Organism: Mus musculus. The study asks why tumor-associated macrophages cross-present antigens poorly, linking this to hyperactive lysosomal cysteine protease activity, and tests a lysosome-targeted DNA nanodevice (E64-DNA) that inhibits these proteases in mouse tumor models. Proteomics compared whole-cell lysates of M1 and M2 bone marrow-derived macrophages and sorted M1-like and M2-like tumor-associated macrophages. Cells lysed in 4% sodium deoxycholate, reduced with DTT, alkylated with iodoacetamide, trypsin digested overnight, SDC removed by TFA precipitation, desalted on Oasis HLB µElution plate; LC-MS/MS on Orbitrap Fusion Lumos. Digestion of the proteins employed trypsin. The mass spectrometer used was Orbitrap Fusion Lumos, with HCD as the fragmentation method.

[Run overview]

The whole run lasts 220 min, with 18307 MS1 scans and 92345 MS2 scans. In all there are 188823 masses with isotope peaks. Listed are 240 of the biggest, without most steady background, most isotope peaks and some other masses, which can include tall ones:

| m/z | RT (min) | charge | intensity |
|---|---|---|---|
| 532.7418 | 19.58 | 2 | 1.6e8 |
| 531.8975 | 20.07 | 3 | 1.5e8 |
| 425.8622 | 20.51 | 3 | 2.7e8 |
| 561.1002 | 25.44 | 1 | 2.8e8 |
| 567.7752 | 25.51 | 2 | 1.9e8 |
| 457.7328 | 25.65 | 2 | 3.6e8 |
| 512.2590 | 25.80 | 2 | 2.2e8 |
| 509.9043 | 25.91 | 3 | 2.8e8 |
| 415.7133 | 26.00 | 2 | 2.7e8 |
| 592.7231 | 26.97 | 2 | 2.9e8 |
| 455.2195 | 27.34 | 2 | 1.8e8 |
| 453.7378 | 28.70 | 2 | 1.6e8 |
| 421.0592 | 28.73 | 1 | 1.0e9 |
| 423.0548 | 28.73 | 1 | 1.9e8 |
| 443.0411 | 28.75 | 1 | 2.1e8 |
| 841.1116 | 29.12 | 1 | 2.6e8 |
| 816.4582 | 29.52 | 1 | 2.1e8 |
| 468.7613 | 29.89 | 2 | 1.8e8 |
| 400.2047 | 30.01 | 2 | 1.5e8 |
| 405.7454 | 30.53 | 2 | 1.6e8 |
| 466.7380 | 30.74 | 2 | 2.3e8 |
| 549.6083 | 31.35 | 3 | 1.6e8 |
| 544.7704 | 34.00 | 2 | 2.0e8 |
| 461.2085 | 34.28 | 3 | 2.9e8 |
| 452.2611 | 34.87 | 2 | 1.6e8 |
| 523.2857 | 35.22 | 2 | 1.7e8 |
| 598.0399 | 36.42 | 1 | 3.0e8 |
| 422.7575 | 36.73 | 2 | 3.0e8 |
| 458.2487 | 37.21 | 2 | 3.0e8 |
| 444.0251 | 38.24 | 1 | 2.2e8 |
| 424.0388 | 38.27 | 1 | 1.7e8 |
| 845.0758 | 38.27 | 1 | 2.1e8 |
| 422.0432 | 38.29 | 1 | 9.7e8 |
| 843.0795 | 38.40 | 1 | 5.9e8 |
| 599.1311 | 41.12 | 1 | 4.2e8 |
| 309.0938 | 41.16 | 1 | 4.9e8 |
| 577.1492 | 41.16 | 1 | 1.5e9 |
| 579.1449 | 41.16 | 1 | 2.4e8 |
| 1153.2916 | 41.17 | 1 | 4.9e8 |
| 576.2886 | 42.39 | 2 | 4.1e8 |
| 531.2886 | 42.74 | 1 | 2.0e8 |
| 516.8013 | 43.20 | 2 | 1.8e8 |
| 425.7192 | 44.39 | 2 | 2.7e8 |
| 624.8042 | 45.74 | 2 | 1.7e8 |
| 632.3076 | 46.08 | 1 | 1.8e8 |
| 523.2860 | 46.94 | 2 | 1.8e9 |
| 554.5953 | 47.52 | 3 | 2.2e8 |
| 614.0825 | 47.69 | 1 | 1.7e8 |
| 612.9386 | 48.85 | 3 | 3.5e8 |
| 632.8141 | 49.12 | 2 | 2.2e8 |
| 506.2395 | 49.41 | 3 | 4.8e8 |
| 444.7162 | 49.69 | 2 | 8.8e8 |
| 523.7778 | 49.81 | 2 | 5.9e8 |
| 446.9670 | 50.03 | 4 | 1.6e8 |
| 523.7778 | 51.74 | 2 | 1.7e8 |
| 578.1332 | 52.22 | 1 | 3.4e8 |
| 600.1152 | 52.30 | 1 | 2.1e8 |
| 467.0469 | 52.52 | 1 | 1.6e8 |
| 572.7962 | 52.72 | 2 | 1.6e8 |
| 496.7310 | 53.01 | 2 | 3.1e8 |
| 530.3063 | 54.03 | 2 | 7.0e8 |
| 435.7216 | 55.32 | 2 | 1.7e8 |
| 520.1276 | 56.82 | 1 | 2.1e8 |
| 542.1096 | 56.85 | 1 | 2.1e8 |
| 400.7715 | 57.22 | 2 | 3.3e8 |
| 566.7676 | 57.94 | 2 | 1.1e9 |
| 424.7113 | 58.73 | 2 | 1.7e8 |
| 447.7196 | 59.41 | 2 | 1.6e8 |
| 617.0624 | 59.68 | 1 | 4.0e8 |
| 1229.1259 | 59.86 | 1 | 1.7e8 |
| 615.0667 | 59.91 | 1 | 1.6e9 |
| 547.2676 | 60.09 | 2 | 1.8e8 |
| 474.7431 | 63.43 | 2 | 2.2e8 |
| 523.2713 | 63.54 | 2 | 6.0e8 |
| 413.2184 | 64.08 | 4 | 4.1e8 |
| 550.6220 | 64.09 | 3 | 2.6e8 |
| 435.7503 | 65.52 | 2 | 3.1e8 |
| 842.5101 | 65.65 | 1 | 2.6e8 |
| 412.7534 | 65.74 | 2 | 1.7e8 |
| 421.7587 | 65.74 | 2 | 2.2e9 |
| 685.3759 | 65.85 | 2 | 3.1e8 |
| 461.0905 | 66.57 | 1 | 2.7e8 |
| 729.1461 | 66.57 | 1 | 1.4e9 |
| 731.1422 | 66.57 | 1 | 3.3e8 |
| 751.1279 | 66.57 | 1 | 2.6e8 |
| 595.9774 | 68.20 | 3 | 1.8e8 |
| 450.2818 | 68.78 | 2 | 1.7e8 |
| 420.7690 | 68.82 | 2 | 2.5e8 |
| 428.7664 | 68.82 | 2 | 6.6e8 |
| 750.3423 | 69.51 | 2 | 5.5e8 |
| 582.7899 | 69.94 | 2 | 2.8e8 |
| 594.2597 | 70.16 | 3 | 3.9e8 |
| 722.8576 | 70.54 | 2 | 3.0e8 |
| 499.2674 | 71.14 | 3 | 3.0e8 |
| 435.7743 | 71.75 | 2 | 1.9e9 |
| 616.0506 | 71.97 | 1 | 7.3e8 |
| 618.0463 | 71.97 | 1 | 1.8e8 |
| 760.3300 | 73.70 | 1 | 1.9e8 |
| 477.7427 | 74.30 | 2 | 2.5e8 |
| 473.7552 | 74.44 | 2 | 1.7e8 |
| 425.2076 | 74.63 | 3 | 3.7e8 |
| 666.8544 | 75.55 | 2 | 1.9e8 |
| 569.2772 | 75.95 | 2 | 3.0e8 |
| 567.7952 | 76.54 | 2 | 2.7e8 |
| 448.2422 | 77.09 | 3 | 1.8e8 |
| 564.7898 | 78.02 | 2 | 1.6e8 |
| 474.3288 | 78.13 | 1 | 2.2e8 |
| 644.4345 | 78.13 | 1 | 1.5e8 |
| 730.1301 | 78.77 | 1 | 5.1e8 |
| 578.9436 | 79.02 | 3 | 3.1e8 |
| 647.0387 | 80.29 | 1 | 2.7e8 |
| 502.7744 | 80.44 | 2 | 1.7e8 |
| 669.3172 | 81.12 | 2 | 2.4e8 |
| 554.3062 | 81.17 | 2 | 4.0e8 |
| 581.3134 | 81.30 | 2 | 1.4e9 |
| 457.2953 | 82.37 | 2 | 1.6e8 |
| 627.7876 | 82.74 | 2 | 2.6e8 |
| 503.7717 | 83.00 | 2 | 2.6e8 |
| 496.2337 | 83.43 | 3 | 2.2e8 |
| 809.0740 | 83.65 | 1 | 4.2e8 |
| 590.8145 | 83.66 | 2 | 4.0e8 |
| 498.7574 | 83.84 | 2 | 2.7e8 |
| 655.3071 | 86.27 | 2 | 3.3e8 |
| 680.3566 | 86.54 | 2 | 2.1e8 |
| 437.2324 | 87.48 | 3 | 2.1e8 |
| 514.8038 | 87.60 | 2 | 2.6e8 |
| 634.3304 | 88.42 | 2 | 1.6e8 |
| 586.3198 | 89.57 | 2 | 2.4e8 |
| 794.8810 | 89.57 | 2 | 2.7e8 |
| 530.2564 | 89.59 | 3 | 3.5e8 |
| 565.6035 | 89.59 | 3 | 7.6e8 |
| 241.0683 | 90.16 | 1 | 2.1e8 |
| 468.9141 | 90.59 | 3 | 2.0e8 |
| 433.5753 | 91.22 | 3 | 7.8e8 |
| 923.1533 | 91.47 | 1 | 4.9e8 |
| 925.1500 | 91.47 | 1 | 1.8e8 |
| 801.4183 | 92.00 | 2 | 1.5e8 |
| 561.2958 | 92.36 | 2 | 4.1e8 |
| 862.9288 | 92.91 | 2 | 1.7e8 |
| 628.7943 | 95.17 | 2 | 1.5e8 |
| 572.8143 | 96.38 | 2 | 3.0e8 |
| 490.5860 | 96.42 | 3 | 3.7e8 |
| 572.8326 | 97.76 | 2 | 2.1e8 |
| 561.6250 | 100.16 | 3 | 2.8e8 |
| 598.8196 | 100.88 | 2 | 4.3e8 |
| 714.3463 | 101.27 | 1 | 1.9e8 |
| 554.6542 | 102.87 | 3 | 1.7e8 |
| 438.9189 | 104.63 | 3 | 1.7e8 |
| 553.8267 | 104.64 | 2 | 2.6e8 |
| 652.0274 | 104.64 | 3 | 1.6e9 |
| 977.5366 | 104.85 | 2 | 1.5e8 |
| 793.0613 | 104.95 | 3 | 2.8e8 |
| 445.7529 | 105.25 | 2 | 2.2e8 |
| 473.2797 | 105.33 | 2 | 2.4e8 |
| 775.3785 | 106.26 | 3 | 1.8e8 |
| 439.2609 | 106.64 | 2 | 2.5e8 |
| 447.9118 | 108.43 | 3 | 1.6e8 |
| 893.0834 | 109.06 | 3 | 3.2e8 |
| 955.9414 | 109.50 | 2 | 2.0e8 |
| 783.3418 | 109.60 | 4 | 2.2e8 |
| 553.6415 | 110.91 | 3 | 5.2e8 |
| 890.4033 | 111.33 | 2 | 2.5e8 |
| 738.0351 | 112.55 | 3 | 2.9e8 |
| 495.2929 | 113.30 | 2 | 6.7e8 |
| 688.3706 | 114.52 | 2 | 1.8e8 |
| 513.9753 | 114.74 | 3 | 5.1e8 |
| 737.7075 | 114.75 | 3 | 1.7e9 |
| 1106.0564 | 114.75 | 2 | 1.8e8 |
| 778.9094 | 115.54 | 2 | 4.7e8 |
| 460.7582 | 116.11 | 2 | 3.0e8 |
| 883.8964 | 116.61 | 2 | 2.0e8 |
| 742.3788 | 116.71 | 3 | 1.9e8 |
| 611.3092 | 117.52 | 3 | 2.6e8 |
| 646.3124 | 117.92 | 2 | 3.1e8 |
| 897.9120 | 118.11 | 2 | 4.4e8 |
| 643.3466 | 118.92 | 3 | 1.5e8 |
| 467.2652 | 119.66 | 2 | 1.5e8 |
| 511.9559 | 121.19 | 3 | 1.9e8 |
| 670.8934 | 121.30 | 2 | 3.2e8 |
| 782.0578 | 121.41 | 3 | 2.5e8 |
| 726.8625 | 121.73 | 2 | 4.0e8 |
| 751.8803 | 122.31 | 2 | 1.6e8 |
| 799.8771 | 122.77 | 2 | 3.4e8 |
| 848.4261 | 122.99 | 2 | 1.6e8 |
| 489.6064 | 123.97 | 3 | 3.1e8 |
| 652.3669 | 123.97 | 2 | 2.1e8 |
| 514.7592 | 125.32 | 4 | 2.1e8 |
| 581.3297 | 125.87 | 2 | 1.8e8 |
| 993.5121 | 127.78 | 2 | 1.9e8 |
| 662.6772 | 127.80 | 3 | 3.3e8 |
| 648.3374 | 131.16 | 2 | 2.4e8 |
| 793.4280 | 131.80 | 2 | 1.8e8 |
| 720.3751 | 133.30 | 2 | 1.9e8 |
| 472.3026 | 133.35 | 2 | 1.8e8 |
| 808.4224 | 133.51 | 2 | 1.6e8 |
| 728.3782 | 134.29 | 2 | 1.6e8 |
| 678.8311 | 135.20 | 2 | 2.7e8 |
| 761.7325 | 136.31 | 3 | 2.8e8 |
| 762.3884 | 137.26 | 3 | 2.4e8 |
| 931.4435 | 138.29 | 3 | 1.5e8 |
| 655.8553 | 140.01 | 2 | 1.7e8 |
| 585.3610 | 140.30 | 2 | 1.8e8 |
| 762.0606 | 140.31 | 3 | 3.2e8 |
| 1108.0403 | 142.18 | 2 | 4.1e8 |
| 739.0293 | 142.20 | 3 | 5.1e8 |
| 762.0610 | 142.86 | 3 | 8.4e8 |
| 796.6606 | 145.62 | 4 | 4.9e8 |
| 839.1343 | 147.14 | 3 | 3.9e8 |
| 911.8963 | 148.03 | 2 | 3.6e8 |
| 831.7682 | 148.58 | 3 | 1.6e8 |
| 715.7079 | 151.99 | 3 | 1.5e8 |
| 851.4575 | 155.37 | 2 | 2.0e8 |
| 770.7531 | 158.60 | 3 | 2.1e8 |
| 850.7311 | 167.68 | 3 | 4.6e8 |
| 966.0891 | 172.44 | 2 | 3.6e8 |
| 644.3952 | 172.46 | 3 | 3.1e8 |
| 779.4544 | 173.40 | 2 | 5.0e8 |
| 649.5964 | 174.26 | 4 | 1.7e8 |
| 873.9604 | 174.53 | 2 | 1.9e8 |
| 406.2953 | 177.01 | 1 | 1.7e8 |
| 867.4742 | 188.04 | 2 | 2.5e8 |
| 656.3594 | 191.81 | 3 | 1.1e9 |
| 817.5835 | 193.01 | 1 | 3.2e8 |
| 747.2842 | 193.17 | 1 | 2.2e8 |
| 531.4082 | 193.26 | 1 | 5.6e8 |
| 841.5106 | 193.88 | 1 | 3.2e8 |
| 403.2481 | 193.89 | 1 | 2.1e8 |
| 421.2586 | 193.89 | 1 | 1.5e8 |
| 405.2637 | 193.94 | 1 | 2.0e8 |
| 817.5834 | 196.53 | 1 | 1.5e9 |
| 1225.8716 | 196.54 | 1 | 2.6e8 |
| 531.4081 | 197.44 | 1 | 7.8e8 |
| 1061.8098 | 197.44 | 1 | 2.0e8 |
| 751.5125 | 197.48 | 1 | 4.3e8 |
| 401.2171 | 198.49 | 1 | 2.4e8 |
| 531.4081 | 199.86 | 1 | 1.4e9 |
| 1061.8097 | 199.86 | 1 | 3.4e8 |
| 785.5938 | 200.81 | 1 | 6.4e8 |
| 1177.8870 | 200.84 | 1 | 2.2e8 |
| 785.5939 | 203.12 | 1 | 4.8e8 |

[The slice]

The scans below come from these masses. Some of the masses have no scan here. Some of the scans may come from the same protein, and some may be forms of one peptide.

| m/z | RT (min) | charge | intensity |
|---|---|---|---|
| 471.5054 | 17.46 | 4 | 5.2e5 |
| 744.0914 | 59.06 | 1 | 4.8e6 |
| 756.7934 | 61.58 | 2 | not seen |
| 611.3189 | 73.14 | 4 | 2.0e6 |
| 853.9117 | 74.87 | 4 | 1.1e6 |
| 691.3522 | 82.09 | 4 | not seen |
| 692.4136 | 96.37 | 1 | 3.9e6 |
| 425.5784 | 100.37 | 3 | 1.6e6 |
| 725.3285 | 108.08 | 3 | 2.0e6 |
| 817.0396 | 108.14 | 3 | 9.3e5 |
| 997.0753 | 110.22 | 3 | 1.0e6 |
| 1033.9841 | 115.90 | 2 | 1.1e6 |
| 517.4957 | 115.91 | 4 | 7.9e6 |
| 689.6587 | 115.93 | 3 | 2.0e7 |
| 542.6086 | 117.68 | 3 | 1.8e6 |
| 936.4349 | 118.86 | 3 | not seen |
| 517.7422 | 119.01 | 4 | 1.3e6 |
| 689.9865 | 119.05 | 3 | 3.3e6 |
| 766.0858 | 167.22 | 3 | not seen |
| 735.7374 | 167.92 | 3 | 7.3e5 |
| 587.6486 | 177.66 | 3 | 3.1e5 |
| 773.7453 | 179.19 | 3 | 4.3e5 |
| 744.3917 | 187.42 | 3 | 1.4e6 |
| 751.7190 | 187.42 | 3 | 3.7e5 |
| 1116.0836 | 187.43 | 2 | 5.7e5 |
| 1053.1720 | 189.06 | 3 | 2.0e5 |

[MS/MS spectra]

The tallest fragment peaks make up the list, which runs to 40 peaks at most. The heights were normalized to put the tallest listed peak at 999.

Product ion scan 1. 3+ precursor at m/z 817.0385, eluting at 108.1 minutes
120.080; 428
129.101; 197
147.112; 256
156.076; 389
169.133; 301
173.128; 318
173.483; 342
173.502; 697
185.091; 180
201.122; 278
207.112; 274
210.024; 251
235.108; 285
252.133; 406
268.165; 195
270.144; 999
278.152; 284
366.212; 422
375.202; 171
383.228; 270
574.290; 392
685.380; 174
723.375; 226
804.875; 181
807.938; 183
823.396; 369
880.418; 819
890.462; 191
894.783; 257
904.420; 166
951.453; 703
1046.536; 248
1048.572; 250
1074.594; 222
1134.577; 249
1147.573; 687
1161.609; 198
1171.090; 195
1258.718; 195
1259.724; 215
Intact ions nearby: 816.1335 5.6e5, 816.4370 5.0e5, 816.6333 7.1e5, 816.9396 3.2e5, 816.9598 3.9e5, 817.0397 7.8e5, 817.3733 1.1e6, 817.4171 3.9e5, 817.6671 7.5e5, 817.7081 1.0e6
Possible peptides:
  FSLDTSMTMNSSPVAGPESEHPK - high, 90%
From: E3 ubiquitin-protein ligase CBL (Cbl, P22682)
Peak assignments:
- 120.080: immonium F
- 129.101: y1-H2O
- 147.112: y1
- 207.112: a2
- 235.108: b2
- 268.165: int(PVA)
- 574.290: y11++
- 823.396: y7
- 880.418: y8
- 951.453: y9
- 1147.573: y11

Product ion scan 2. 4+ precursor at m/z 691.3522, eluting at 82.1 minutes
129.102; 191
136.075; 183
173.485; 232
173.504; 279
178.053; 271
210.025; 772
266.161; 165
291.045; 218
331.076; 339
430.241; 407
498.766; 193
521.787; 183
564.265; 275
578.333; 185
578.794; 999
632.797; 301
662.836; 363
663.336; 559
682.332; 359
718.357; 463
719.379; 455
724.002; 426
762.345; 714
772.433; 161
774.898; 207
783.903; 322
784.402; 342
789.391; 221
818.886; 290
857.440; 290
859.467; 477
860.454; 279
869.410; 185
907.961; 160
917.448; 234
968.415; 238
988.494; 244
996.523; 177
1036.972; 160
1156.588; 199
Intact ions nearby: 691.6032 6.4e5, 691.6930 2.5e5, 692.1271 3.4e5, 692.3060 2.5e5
Possible peptides:
  HKPGAVQETTFELGGDVHSGTALPASR - high, 90%
From: Afadin (Afdn, Q9QZQ1)
Peak assignments:
- 266.161: b2
- 430.241: y4
- 498.766: y10++
- 662.836: y14++
- 663.336: b12++
- 682.332: y20+++
- 719.379: y15++
- 772.433: y8
- 774.898: y16-H2O++
- 783.903: y16++
- 784.402: y16++ isotope
- 857.440: y17++
- 859.467: y9
- 907.961: y18++
- 996.523: y10

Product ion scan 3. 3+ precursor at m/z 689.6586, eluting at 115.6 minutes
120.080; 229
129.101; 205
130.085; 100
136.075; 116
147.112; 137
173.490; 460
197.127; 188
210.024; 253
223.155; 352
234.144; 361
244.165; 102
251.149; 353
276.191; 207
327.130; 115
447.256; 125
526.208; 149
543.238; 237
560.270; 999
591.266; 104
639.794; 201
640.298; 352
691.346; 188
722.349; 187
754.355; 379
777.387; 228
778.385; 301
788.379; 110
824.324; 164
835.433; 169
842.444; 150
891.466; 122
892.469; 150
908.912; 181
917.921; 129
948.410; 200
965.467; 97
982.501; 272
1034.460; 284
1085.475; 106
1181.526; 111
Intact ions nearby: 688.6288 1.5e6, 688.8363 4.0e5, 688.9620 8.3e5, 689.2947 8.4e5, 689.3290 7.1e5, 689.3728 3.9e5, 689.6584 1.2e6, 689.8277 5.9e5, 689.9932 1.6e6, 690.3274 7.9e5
Possible peptides:
  HLNEIDLFHC(+57.02)IDPNDSK - very high, 99%
From: Prostaglandin E synthase 3 (Ptges3, Q9R0Q7)
Peak assignments:
- 120.080: immonium F
- 129.101: y1-H2O
- 130.085: y1-NH3
- 147.112: y1
- 223.155: a2
- 234.144: y2
- 251.149: b2
- 327.130: int(DPN)
- 526.208: int(HC(+57.02)ID)
- 543.238: y9++
- 560.270: y5
- 640.298: b10++
- 722.349: b6
- 754.355: b12++
- 788.379: y7
- 835.433: b7
- 908.912: y15++
- 948.410: y8
- 982.501: b8
- 1085.475: y9

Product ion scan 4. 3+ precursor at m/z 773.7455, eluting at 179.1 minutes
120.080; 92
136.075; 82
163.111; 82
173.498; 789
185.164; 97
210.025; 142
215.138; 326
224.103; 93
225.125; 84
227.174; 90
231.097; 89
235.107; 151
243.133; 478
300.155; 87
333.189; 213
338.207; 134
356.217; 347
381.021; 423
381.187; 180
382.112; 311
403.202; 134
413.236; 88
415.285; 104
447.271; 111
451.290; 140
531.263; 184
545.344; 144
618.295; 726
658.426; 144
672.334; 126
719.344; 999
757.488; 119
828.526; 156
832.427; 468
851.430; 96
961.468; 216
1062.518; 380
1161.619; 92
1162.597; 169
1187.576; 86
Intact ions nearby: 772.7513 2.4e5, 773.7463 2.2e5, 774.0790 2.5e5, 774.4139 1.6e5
Possible peptides:
  ELLLGPSIAYTVTELTSQNNR - high, 90%
From: Conserved oligomeric Golgi complex subunit 3 (Cog3, Q8CI04)
Peak assignments:
- 136.075: immonium Y
- 215.138: a2
- 225.125: b2-H2O
- 227.174: int(LL)
- 231.097: int(TE)
- 243.133: b2
- 338.207: b3-H2O
- 356.217: b3
- 403.202: y3
- 451.290: b4-H2O
- 531.263: y4
- 618.295: y5
- 719.344: y6
- 832.427: y7
- 961.468: y8
- 1062.518: y9
Likely also present: SFVPNMIGGASQADLAVLVISAR, charge 3, m/z 772.75; its peaks: b2 235.107, y3 333.189, y5 545.344, y6 658.426, y7 757.488, y8 828.526

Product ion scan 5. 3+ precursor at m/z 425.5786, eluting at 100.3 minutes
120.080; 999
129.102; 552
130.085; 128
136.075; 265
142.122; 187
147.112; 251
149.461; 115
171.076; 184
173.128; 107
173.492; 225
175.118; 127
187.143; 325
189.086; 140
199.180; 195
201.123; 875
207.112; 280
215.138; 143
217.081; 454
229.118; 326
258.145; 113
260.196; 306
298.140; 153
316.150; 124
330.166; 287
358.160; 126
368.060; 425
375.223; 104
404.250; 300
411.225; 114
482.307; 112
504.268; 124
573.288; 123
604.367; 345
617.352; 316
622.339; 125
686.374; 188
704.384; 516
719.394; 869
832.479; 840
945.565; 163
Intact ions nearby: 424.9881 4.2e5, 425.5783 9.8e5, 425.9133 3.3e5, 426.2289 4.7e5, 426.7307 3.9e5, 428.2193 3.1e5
Possible peptides:
  ITDILDSIKEK - very high, 99%
From: Carbonic anhydrase 13 (Ca13, Q9D6N1)
Peak assignments:
- 129.102: y1-H2O
- 130.085: y1-NH3
- 147.112: y1
- 187.143: a2
- 215.138: b2
- 258.145: y2-H2O
- 298.140: int(LDS-H2O)
- 316.150: int(LDS)
- 330.166: b3
- 404.250: y3
- 604.367: y5
- 719.394: y6
- 832.479: y7
- 945.565: y8

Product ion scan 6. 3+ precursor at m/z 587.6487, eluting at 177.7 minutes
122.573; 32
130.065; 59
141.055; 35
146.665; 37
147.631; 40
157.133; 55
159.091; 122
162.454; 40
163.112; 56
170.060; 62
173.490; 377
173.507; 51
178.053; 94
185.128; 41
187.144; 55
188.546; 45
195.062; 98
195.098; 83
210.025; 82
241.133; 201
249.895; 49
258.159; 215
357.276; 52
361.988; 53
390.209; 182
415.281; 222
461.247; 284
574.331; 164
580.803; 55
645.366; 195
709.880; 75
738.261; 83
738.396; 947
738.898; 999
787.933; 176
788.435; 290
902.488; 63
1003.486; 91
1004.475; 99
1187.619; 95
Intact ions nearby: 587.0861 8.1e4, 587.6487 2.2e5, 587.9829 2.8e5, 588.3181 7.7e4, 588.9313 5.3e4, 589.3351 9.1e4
Possible peptides:
  WVGGPEIELIAIATGGR with a sodium ion in place of a proton (+21.982 Da); the site is not settled - high, 90%
From: T-complex protein 1 subunit epsilon (Cct5, P80316)
Peak assignments:
- 157.133: int(IA-CO)
- 159.091: immonium W
- 185.128: int(IA)
- 258.159: a2
- 390.209: y4
- 461.247: y5
- 574.331: y6
- 645.366: y7
- 709.880: y14++
- 738.396: y15++
- 738.898: y15++ isotope
- 787.933: y16++
- 788.435: y16++ isotope
- 1003.486: b9
- 1187.619: b11

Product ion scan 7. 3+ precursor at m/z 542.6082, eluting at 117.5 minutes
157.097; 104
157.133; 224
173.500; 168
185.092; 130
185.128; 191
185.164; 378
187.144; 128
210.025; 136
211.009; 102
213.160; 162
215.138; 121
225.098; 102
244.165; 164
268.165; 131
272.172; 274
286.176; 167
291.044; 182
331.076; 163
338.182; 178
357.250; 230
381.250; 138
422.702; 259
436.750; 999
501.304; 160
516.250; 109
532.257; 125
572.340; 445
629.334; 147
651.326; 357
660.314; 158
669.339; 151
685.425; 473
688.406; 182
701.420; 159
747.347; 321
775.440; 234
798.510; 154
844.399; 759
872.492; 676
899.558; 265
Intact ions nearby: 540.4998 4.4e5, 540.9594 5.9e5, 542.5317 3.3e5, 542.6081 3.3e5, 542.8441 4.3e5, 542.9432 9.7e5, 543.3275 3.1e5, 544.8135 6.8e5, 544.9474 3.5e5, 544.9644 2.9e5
Possible peptides:
  HSLPFSLPSQMEPR - very high, 99%
From: E3 ubiquitin-protein ligase CBL (Cbl, P22682)
Peak assignments:
- 225.098: b2
- 272.172: y2
- 338.182: b3
- 422.702: y7++
- 532.257: y4
- 629.334: int(PFSLPS)
- 651.326: b6-H2O
- 660.314: y5
- 669.339: b6
- 747.347: y6
- 844.399: y7
Likely also present: ALTLIAGSPLK, charge 2, m/z 542.34; its peaks: b2 185.128, b3 286.176, y3 357.250, y5 501.304, y6 572.340, y7 685.425, y8 798.510, y9 899.558

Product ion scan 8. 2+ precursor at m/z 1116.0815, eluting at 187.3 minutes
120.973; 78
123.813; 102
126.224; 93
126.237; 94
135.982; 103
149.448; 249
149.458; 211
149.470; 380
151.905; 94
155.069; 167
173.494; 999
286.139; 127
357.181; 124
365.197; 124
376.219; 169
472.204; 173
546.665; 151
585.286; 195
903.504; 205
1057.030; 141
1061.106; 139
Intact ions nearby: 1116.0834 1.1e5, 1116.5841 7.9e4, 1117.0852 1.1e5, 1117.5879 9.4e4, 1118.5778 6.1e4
Possible peptides:
  DLGADIIVDMATLTGAQGIATGK - high, 90%
From: Probable aminopeptidase NPEPL1 (Npepl1, Q6NSR8)
Peak assignments:
- 286.139: b3
- 357.181: b4
- 376.219: y4
- 472.204: b5
- 585.286: b6
- 903.504: y10

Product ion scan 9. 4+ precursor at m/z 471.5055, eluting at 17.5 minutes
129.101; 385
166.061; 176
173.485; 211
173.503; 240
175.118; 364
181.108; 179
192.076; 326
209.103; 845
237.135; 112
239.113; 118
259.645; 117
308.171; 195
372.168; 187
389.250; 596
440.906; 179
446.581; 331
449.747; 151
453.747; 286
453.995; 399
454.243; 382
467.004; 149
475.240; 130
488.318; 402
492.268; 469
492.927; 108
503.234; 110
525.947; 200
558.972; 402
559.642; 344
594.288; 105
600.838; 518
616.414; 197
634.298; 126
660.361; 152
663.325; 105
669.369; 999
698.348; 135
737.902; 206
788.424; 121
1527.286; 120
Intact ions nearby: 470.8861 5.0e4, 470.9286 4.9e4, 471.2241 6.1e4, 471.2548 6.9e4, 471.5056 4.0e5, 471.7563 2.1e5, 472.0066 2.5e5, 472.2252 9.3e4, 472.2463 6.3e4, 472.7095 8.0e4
Possible peptides:
  AHVTHHSRPEDKVTLR - very high, 99%
From: H-2 class I histocompatibility antigen, K-B alpha chain (H2-K1, P01901)
Peak assignments:
- 175.118: y1
- 181.108: a2
- 209.103: b2
- 237.135: int(HV)
- 239.113: int(TH)
- 308.171: b3
- 389.250: y3
- 446.581: y11+++
- 453.747: y15++++
- 453.995: y15++++ isotope
- 454.243: y15++++ 2nd isotope
- 467.004: precursor-H2O++++
- 475.240: int(HVTH)
- 488.318: y4
- 492.268: y12+++
- 525.947: y13+++
- 558.972: y14+++
- 600.838: y10++
- 616.414: y5
- 634.298: b11++
- 660.361: y11-H2O++
- 669.369: y11++
- 698.348: b12++
- 737.902: y12++
- 788.424: y13++

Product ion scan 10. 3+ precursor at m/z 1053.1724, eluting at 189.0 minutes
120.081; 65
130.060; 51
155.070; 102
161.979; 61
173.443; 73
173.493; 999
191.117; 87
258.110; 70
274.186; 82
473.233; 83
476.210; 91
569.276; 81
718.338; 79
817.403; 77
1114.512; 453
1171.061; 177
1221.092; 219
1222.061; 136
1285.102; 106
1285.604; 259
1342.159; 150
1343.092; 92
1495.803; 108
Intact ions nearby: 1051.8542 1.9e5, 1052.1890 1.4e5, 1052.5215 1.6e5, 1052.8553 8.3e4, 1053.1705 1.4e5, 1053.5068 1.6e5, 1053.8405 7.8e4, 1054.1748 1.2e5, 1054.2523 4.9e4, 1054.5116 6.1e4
Possible peptides:
  AFADALEVIPMALSENSGMNPIQTMTEVR and a sodium ion in place of a proton (+21.982 Da), position not fixed by the fragments - low, 40%
From: T-complex protein 1 subunit epsilon (Cct5, P80316), if the peptide is right
Peak assignments:
- 120.081: immonium F
- 191.117: a2
- 258.110: int(ADA)
- 274.186: y2
- 476.210: b5
- 718.338: b7
- 817.403: b8
- 1114.512: y20++
- 1171.061: y21++
- 1285.102: y23++
- 1285.604: y23++ isotope

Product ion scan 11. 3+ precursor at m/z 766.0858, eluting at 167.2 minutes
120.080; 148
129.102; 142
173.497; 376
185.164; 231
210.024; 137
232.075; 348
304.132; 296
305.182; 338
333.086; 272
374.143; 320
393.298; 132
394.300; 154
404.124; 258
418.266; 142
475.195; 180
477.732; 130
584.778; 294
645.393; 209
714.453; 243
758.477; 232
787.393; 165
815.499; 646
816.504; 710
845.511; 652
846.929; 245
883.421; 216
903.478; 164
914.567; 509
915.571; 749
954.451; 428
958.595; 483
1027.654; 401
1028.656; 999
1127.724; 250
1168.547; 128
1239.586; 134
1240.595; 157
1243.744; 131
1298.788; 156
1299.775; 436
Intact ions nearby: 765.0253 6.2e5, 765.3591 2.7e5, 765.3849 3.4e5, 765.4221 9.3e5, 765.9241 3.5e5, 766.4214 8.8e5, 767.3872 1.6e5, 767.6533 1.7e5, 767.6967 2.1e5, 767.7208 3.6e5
Possible peptides:
  NKPEVDEAAVDAVLSLNIISAK - very high, 99%
From: Kinesin-like protein KIF1B (Kif1b, Q60575)
Peak assignments:
- 129.102: y1-H2O
- 305.182: y3
- 418.266: y4
- 477.732: b9++
- 584.778: b11++
- 645.393: y6
- 758.477: y7
- 845.511: y8
- 883.421: b8
- 954.451: b9
- 958.595: y9
- 1168.547: b11
- 1239.586: b12
- 1240.595: b12 isotope

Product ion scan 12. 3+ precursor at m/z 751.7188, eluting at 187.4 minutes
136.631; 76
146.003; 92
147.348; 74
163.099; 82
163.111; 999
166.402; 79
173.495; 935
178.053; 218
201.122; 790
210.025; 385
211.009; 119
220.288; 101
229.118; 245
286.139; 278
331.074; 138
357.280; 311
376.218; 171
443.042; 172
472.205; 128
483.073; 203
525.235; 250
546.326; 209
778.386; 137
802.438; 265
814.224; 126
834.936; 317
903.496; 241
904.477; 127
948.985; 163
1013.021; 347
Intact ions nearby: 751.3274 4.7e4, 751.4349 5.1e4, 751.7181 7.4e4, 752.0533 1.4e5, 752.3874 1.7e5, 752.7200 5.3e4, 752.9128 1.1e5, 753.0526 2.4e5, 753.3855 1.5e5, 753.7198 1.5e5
Possible peptides:
  DLGADIIVDMATLTGAQGIATGK with a sodium ion in place of a proton (+21.982 Da) (unlocalised) - low, 40%
From: Probable aminopeptidase NPEPL1 (Npepl1, Q6NSR8), if the peptide is right
Peak assignments:
- 201.122: a2
- 229.118: b2
- 286.139: b3
- 376.218: y4
- 472.205: b5
- 546.326: y6
- 778.386: y16++
- 802.438: y9
- 834.936: y17++
- 903.496: y10
- 948.985: y19++
- 1013.021: y21++

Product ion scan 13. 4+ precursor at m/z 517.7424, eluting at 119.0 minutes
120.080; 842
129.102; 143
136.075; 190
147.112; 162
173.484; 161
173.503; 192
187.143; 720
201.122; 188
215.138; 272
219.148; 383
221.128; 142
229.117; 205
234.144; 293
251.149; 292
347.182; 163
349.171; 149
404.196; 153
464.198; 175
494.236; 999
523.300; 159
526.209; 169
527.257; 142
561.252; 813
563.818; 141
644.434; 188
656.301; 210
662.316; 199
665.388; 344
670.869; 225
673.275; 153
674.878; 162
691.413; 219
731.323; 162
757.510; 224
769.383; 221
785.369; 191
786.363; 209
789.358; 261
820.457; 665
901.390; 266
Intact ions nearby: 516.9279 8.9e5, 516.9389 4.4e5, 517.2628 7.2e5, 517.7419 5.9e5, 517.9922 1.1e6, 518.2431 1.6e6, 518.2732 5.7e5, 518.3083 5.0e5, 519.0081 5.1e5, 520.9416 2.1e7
Against scan 3, this peptide measures about 0.99 Da heavier. The peaks in common include that scan's b2, y1 and y2. Moved by the same mass: that scan's y5 to 561.252, y7 to 789.358.
Possible peptides:
  HLNEIDLFHC(+57.02)IDPN(+0.98)DSK - very high, 98%
From: Prostaglandin E synthase 3 (Ptges3, Q9R0Q7)
Peak assignments:
- 120.080: immonium F
- 129.102: y1-H2O
- 147.112: y1
- 234.144: y2
- 251.149: b2
- 347.182: b3-H2O
- 349.171: y3
- 464.198: y4
- 494.236: b4
- 526.209: int(HC(+57.02)ID)
- 561.252: y5
- 731.323: y12++
- 789.358: y7

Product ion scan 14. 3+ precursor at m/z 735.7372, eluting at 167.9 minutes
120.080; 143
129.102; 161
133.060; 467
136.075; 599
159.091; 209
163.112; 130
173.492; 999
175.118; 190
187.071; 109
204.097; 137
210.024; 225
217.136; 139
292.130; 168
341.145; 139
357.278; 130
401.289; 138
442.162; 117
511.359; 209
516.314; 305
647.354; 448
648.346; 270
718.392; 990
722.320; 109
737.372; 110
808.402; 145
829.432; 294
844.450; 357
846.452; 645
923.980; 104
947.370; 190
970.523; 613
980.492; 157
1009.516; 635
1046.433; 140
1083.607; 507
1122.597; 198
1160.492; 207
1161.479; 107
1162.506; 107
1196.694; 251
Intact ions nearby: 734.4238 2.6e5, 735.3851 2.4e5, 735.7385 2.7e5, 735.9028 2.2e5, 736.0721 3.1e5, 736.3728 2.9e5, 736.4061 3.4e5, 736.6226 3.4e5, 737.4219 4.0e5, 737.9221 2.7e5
Possible peptides:
  KVIAVDQSEILYQAMDIIR - very high, 99%
From: Protein arginine N-methyltransferase 3 (Prmt3, Q922H1)
Peak assignments:
- 136.075: immonium Y
- 175.118: y1
- 292.130: int(YQ)
- 401.289: y3
- 511.359: b5
- 516.314: y4
- 647.354: y5
- 718.392: y6
- 829.432: y7-NH3
- 846.452: y7
- 923.980: y16-H2O++
- 970.523: b9
- 1009.516: y8
- 1083.607: b10
- 1122.597: y9
- 1196.694: b11

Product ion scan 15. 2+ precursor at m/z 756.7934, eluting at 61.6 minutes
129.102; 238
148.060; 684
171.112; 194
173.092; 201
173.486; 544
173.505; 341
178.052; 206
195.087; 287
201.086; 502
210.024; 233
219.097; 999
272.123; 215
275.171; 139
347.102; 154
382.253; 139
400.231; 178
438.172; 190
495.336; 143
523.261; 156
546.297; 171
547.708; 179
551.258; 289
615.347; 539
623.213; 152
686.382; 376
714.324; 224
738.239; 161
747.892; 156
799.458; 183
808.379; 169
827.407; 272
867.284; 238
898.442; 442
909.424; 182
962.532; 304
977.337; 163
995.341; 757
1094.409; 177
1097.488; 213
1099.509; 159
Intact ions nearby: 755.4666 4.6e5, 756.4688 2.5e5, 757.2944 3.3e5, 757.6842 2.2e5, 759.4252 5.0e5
Possible peptides:
  FEC(+57.02)GEDEQVAEAE - very high, 99%
From: Elongation factor Ts, mitochondrial (Tsfm, Q9CZR8)
Peak assignments:
- 148.060: y1
- 201.086: y2-H2O
- 219.097: y2
- 272.123: int(AEA)
- 347.102: int(EC(+57.02)G)
- 623.213: b5
- 738.239: b6
- 867.284: b7
- 977.337: b8-H2O
- 995.341: b8
- 1094.409: b9
Likely also present: HGNEIYIAPSGVQK, charge 2, m/z 756.89; its peaks: b2 195.087, y2 275.171, b4 438.172, b5 551.258, y6 615.347, y7 686.382, b6 714.324, b7 827.407, b8 898.442, y9 962.532

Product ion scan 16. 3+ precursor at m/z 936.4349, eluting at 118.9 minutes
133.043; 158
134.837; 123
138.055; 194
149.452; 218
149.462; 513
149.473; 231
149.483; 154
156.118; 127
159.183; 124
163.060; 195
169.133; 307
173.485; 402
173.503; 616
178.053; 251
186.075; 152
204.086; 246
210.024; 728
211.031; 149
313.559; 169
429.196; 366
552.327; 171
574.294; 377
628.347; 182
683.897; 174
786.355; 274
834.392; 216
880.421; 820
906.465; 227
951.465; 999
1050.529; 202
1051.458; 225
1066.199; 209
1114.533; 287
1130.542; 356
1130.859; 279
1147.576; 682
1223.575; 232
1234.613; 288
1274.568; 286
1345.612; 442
Compared with scan 1, the neutral mass is about 358.19 Da heavier. Shared peaks include scan 1's y8, y9, y11 and y11++.
Possible peptides:
  LGSTFSLDTSMTMNSSPVAGPESEHPK - high, 90%
From: E3 ubiquitin-protein ligase CBL (Cbl, P22682)
Peak assignments:
- 574.294: y11++
- 834.392: y16++
- 880.421: y8
- 951.465: y9
- 1050.529: y10
- 1051.458: y20++
- 1130.542: y11-NH3
- 1147.576: y11
- 1223.575: b12-H2O
- 1234.613: y12

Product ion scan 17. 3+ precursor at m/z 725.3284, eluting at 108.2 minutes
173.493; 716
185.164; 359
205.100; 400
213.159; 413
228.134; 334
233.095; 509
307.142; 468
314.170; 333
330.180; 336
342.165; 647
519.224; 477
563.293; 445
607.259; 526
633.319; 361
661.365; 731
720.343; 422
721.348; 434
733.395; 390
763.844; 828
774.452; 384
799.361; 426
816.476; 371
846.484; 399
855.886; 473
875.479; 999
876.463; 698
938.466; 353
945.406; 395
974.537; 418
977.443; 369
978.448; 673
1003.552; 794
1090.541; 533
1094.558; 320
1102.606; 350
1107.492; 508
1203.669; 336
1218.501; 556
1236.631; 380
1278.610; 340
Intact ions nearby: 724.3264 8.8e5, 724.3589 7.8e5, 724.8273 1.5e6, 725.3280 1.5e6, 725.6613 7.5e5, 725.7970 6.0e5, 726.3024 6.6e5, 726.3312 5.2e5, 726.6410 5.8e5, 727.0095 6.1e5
Possible peptides:
  GGDYALAPGSQTSDLSLPDC(+57.02)K, carrying a sodium ion in place of a proton (+21.982 Da) at an undetermined site - low, 40%
From: H-2 class I histocompatibility antigen, K-B alpha chain (H2-K1, P01901), if the peptide is right
Peak assignments:
- 307.142: y2
- 763.844: y14++
- 799.361: y15++
- 855.886: y16++

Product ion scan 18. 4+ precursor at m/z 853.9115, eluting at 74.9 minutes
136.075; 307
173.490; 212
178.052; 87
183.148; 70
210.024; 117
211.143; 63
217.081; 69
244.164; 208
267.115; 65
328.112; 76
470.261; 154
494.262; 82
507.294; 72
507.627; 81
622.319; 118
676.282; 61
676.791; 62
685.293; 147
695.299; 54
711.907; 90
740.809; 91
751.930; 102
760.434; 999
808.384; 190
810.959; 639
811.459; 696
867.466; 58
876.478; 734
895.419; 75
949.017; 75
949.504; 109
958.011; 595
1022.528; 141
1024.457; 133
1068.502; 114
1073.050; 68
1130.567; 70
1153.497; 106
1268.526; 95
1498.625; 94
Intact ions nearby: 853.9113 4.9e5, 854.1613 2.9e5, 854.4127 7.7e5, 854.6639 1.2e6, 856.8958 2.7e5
Possible peptides:
  LPPGEQGESEEDTEYMTPTSRPVGVQKPEPK - high, 95%
From: E3 ubiquitin-protein ligase CBL (Cbl, P22682)
Peak assignments:
- 136.075: immonium Y
- 183.148: a2
- 211.143: b2
- 217.081: int(ES)
- 244.164: y2
- 470.261: y4
- 494.262: b5
- 507.294: y14+++
- 507.627: y14+++ isotope
- 622.319: b6
- 711.907: y13++
- 760.434: y14++
- 808.384: b8
- 810.959: y15++
- 811.459: y15++ isotope
- 867.466: y16-H2O++
- 876.478: y16++
- 895.419: b9
- 949.504: y17-NH3++
- 958.011: y17++
- 1022.528: y18++
- 1024.457: b10
- 1073.050: y19++
- 1130.567: y20++
- 1153.497: b11
- 1268.526: b12
- 1498.625: b14

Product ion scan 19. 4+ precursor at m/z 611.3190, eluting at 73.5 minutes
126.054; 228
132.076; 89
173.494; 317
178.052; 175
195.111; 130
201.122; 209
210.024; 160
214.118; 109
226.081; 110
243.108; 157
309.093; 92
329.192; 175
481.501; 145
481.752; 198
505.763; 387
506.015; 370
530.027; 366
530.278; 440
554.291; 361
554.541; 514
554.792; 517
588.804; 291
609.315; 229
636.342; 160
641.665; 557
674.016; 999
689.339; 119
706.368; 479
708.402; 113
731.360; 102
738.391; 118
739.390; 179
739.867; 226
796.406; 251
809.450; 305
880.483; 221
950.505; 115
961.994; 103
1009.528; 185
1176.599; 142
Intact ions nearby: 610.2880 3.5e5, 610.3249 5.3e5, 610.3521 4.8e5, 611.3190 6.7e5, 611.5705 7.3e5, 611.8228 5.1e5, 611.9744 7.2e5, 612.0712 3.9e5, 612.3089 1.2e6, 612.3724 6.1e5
Possible peptides:
  DLPPPPPPDRPYSVGAETRPQR - low, 60%
From: E3 ubiquitin-protein ligase CBL (Cbl, P22682), if the peptide is right
Peak assignments:
- 201.122: a2
- 329.192: y5++
- 530.027: y19++++
- 530.278: y19++++ isotope
- 554.291: y20++++
- 554.541: y20++++ isotope
- 554.792: y20++++ 2nd isotope
- 609.315: y16+++
- 641.665: y17+++
- 674.016: y18+++
- 706.368: y19+++
- 961.994: y17++

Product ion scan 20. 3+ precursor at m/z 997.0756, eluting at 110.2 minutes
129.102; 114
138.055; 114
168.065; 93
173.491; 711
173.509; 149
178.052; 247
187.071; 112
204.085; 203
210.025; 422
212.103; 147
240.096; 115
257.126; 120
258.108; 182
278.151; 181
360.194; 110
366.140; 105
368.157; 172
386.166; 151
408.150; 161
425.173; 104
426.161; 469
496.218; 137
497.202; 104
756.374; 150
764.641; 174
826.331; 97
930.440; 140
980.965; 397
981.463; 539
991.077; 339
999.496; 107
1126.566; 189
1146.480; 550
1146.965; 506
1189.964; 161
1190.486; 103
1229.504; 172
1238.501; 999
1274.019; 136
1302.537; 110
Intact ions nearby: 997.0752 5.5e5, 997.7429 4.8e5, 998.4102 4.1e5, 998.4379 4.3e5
Possible peptides:
  QGAEGAPSPNYDDDDDERADDSLFMMK - high, 90%
From: E3 ubiquitin-protein ligase CBL (Cbl, P22682)
Peak assignments:
- 129.102: y1-H2O
- 187.071: int(EG)
- 212.103: int(PN)
- 240.096: b3-NH3
- 257.126: b3
- 258.108: int(GAE)
- 278.151: y2
- 368.157: b4-H2O
- 386.166: b4
- 425.173: b5-H2O
- 426.161: b5-NH3
- 496.218: b6-H2O
- 497.202: b6-NH3
- 756.374: y6
- 991.077: precursor-H2O+++
- 1146.480: y19++
- 1189.964: y20++
- 1229.504: y21-H2O++
- 1238.501: y21++
- 1274.019: y22++
- 1302.537: b13

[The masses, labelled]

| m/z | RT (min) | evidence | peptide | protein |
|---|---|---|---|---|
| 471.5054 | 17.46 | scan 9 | AHVTHHSRPEDKVTLR | H2-K1 |
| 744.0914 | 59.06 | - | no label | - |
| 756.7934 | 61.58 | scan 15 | FEC(+57.02)GEDEQVAEAE | Tsfm |
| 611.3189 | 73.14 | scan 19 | DLPPPPPPDRPYSVGAETRPQR (uncertain) | Cbl, if the peptide is right |
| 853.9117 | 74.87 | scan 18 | LPPGEQGESEEDTEYMTPTSRPVGVQKPEPK | Cbl |
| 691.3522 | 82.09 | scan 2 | HKPGAVQETTFELGGDVHSGTALPASR | Afdn |
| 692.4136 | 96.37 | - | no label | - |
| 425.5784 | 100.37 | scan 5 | ITDILDSIKEK | Ca13 |
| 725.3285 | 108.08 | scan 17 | GGDYALAPGSQTSDLSLPDC(+57.02)K plus a sodium ion in place of a proton (+21.982 Da), site not determined (only a guess) | H2-K1, if the peptide is right |
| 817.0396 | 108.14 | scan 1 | FSLDTSMTMNSSPVAGPESEHPK | Cbl |
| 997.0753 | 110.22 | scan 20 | QGAEGAPSPNYDDDDDERADDSLFMMK | Cbl |
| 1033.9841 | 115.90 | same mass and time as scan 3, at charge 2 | HLNEIDLFHC(+57.02)IDPNDSK | Ptges3 |
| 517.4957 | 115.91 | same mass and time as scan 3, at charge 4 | HLNEIDLFHC(+57.02)IDPNDSK | Ptges3 |
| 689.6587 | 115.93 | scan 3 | HLNEIDLFHC(+57.02)IDPNDSK | Ptges3 |
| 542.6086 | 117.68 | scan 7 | HSLPFSLPSQMEPR | Cbl |
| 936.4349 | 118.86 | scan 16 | LGSTFSLDTSMTMNSSPVAGPESEHPK | Cbl |
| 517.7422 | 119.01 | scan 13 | HLNEIDLFHC(+57.02)IDPN(+0.98)DSK | Ptges3 |
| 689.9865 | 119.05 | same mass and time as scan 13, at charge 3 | HLNEIDLFHC(+57.02)IDPN(+0.98)DSK | Ptges3 |
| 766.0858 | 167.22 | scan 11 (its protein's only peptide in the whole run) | NKPEVDEAAVDAVLSLNIISAK | Kif1b (rests on one peptide) |
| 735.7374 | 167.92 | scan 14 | KVIAVDQSEILYQAMDIIR | Prmt3 |
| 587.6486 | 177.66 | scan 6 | WVGGPEIELIAIATGGR, carrying a sodium ion in place of a proton (+21.982 Da) at an undetermined site | Cct5 |
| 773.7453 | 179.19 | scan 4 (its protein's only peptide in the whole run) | ELLLGPSIAYTVTELTSQNNR | Cog3 (rests on one peptide) |
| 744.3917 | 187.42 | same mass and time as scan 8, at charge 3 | DLGADIIVDMATLTGAQGIATGK | Npepl1 |
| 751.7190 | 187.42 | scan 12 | DLGADIIVDMATLTGAQGIATGK plus a sodium ion in place of a proton (+21.982 Da), site not determined (only a guess) | Npepl1, if the peptide is right |
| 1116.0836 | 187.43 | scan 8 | DLGADIIVDMATLTGAQGIATGK | Npepl1 |
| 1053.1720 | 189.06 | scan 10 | AFADALEVIPMALSENSGMNPIQTMTEVR plus a sodium ion in place of a proton (+21.982 Da), site not determined (only a guess) | Cct5, if the peptide is right |

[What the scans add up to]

- Scans 1, 7, 16, 18 and 20: 5 peptides of E3 ubiquitin-protein ligase CBL (Cbl, P22682). These scans cover residues 443-469, 616-629, 635-661 and 684-714 of its 913 residues. Scan 19 may belong here too.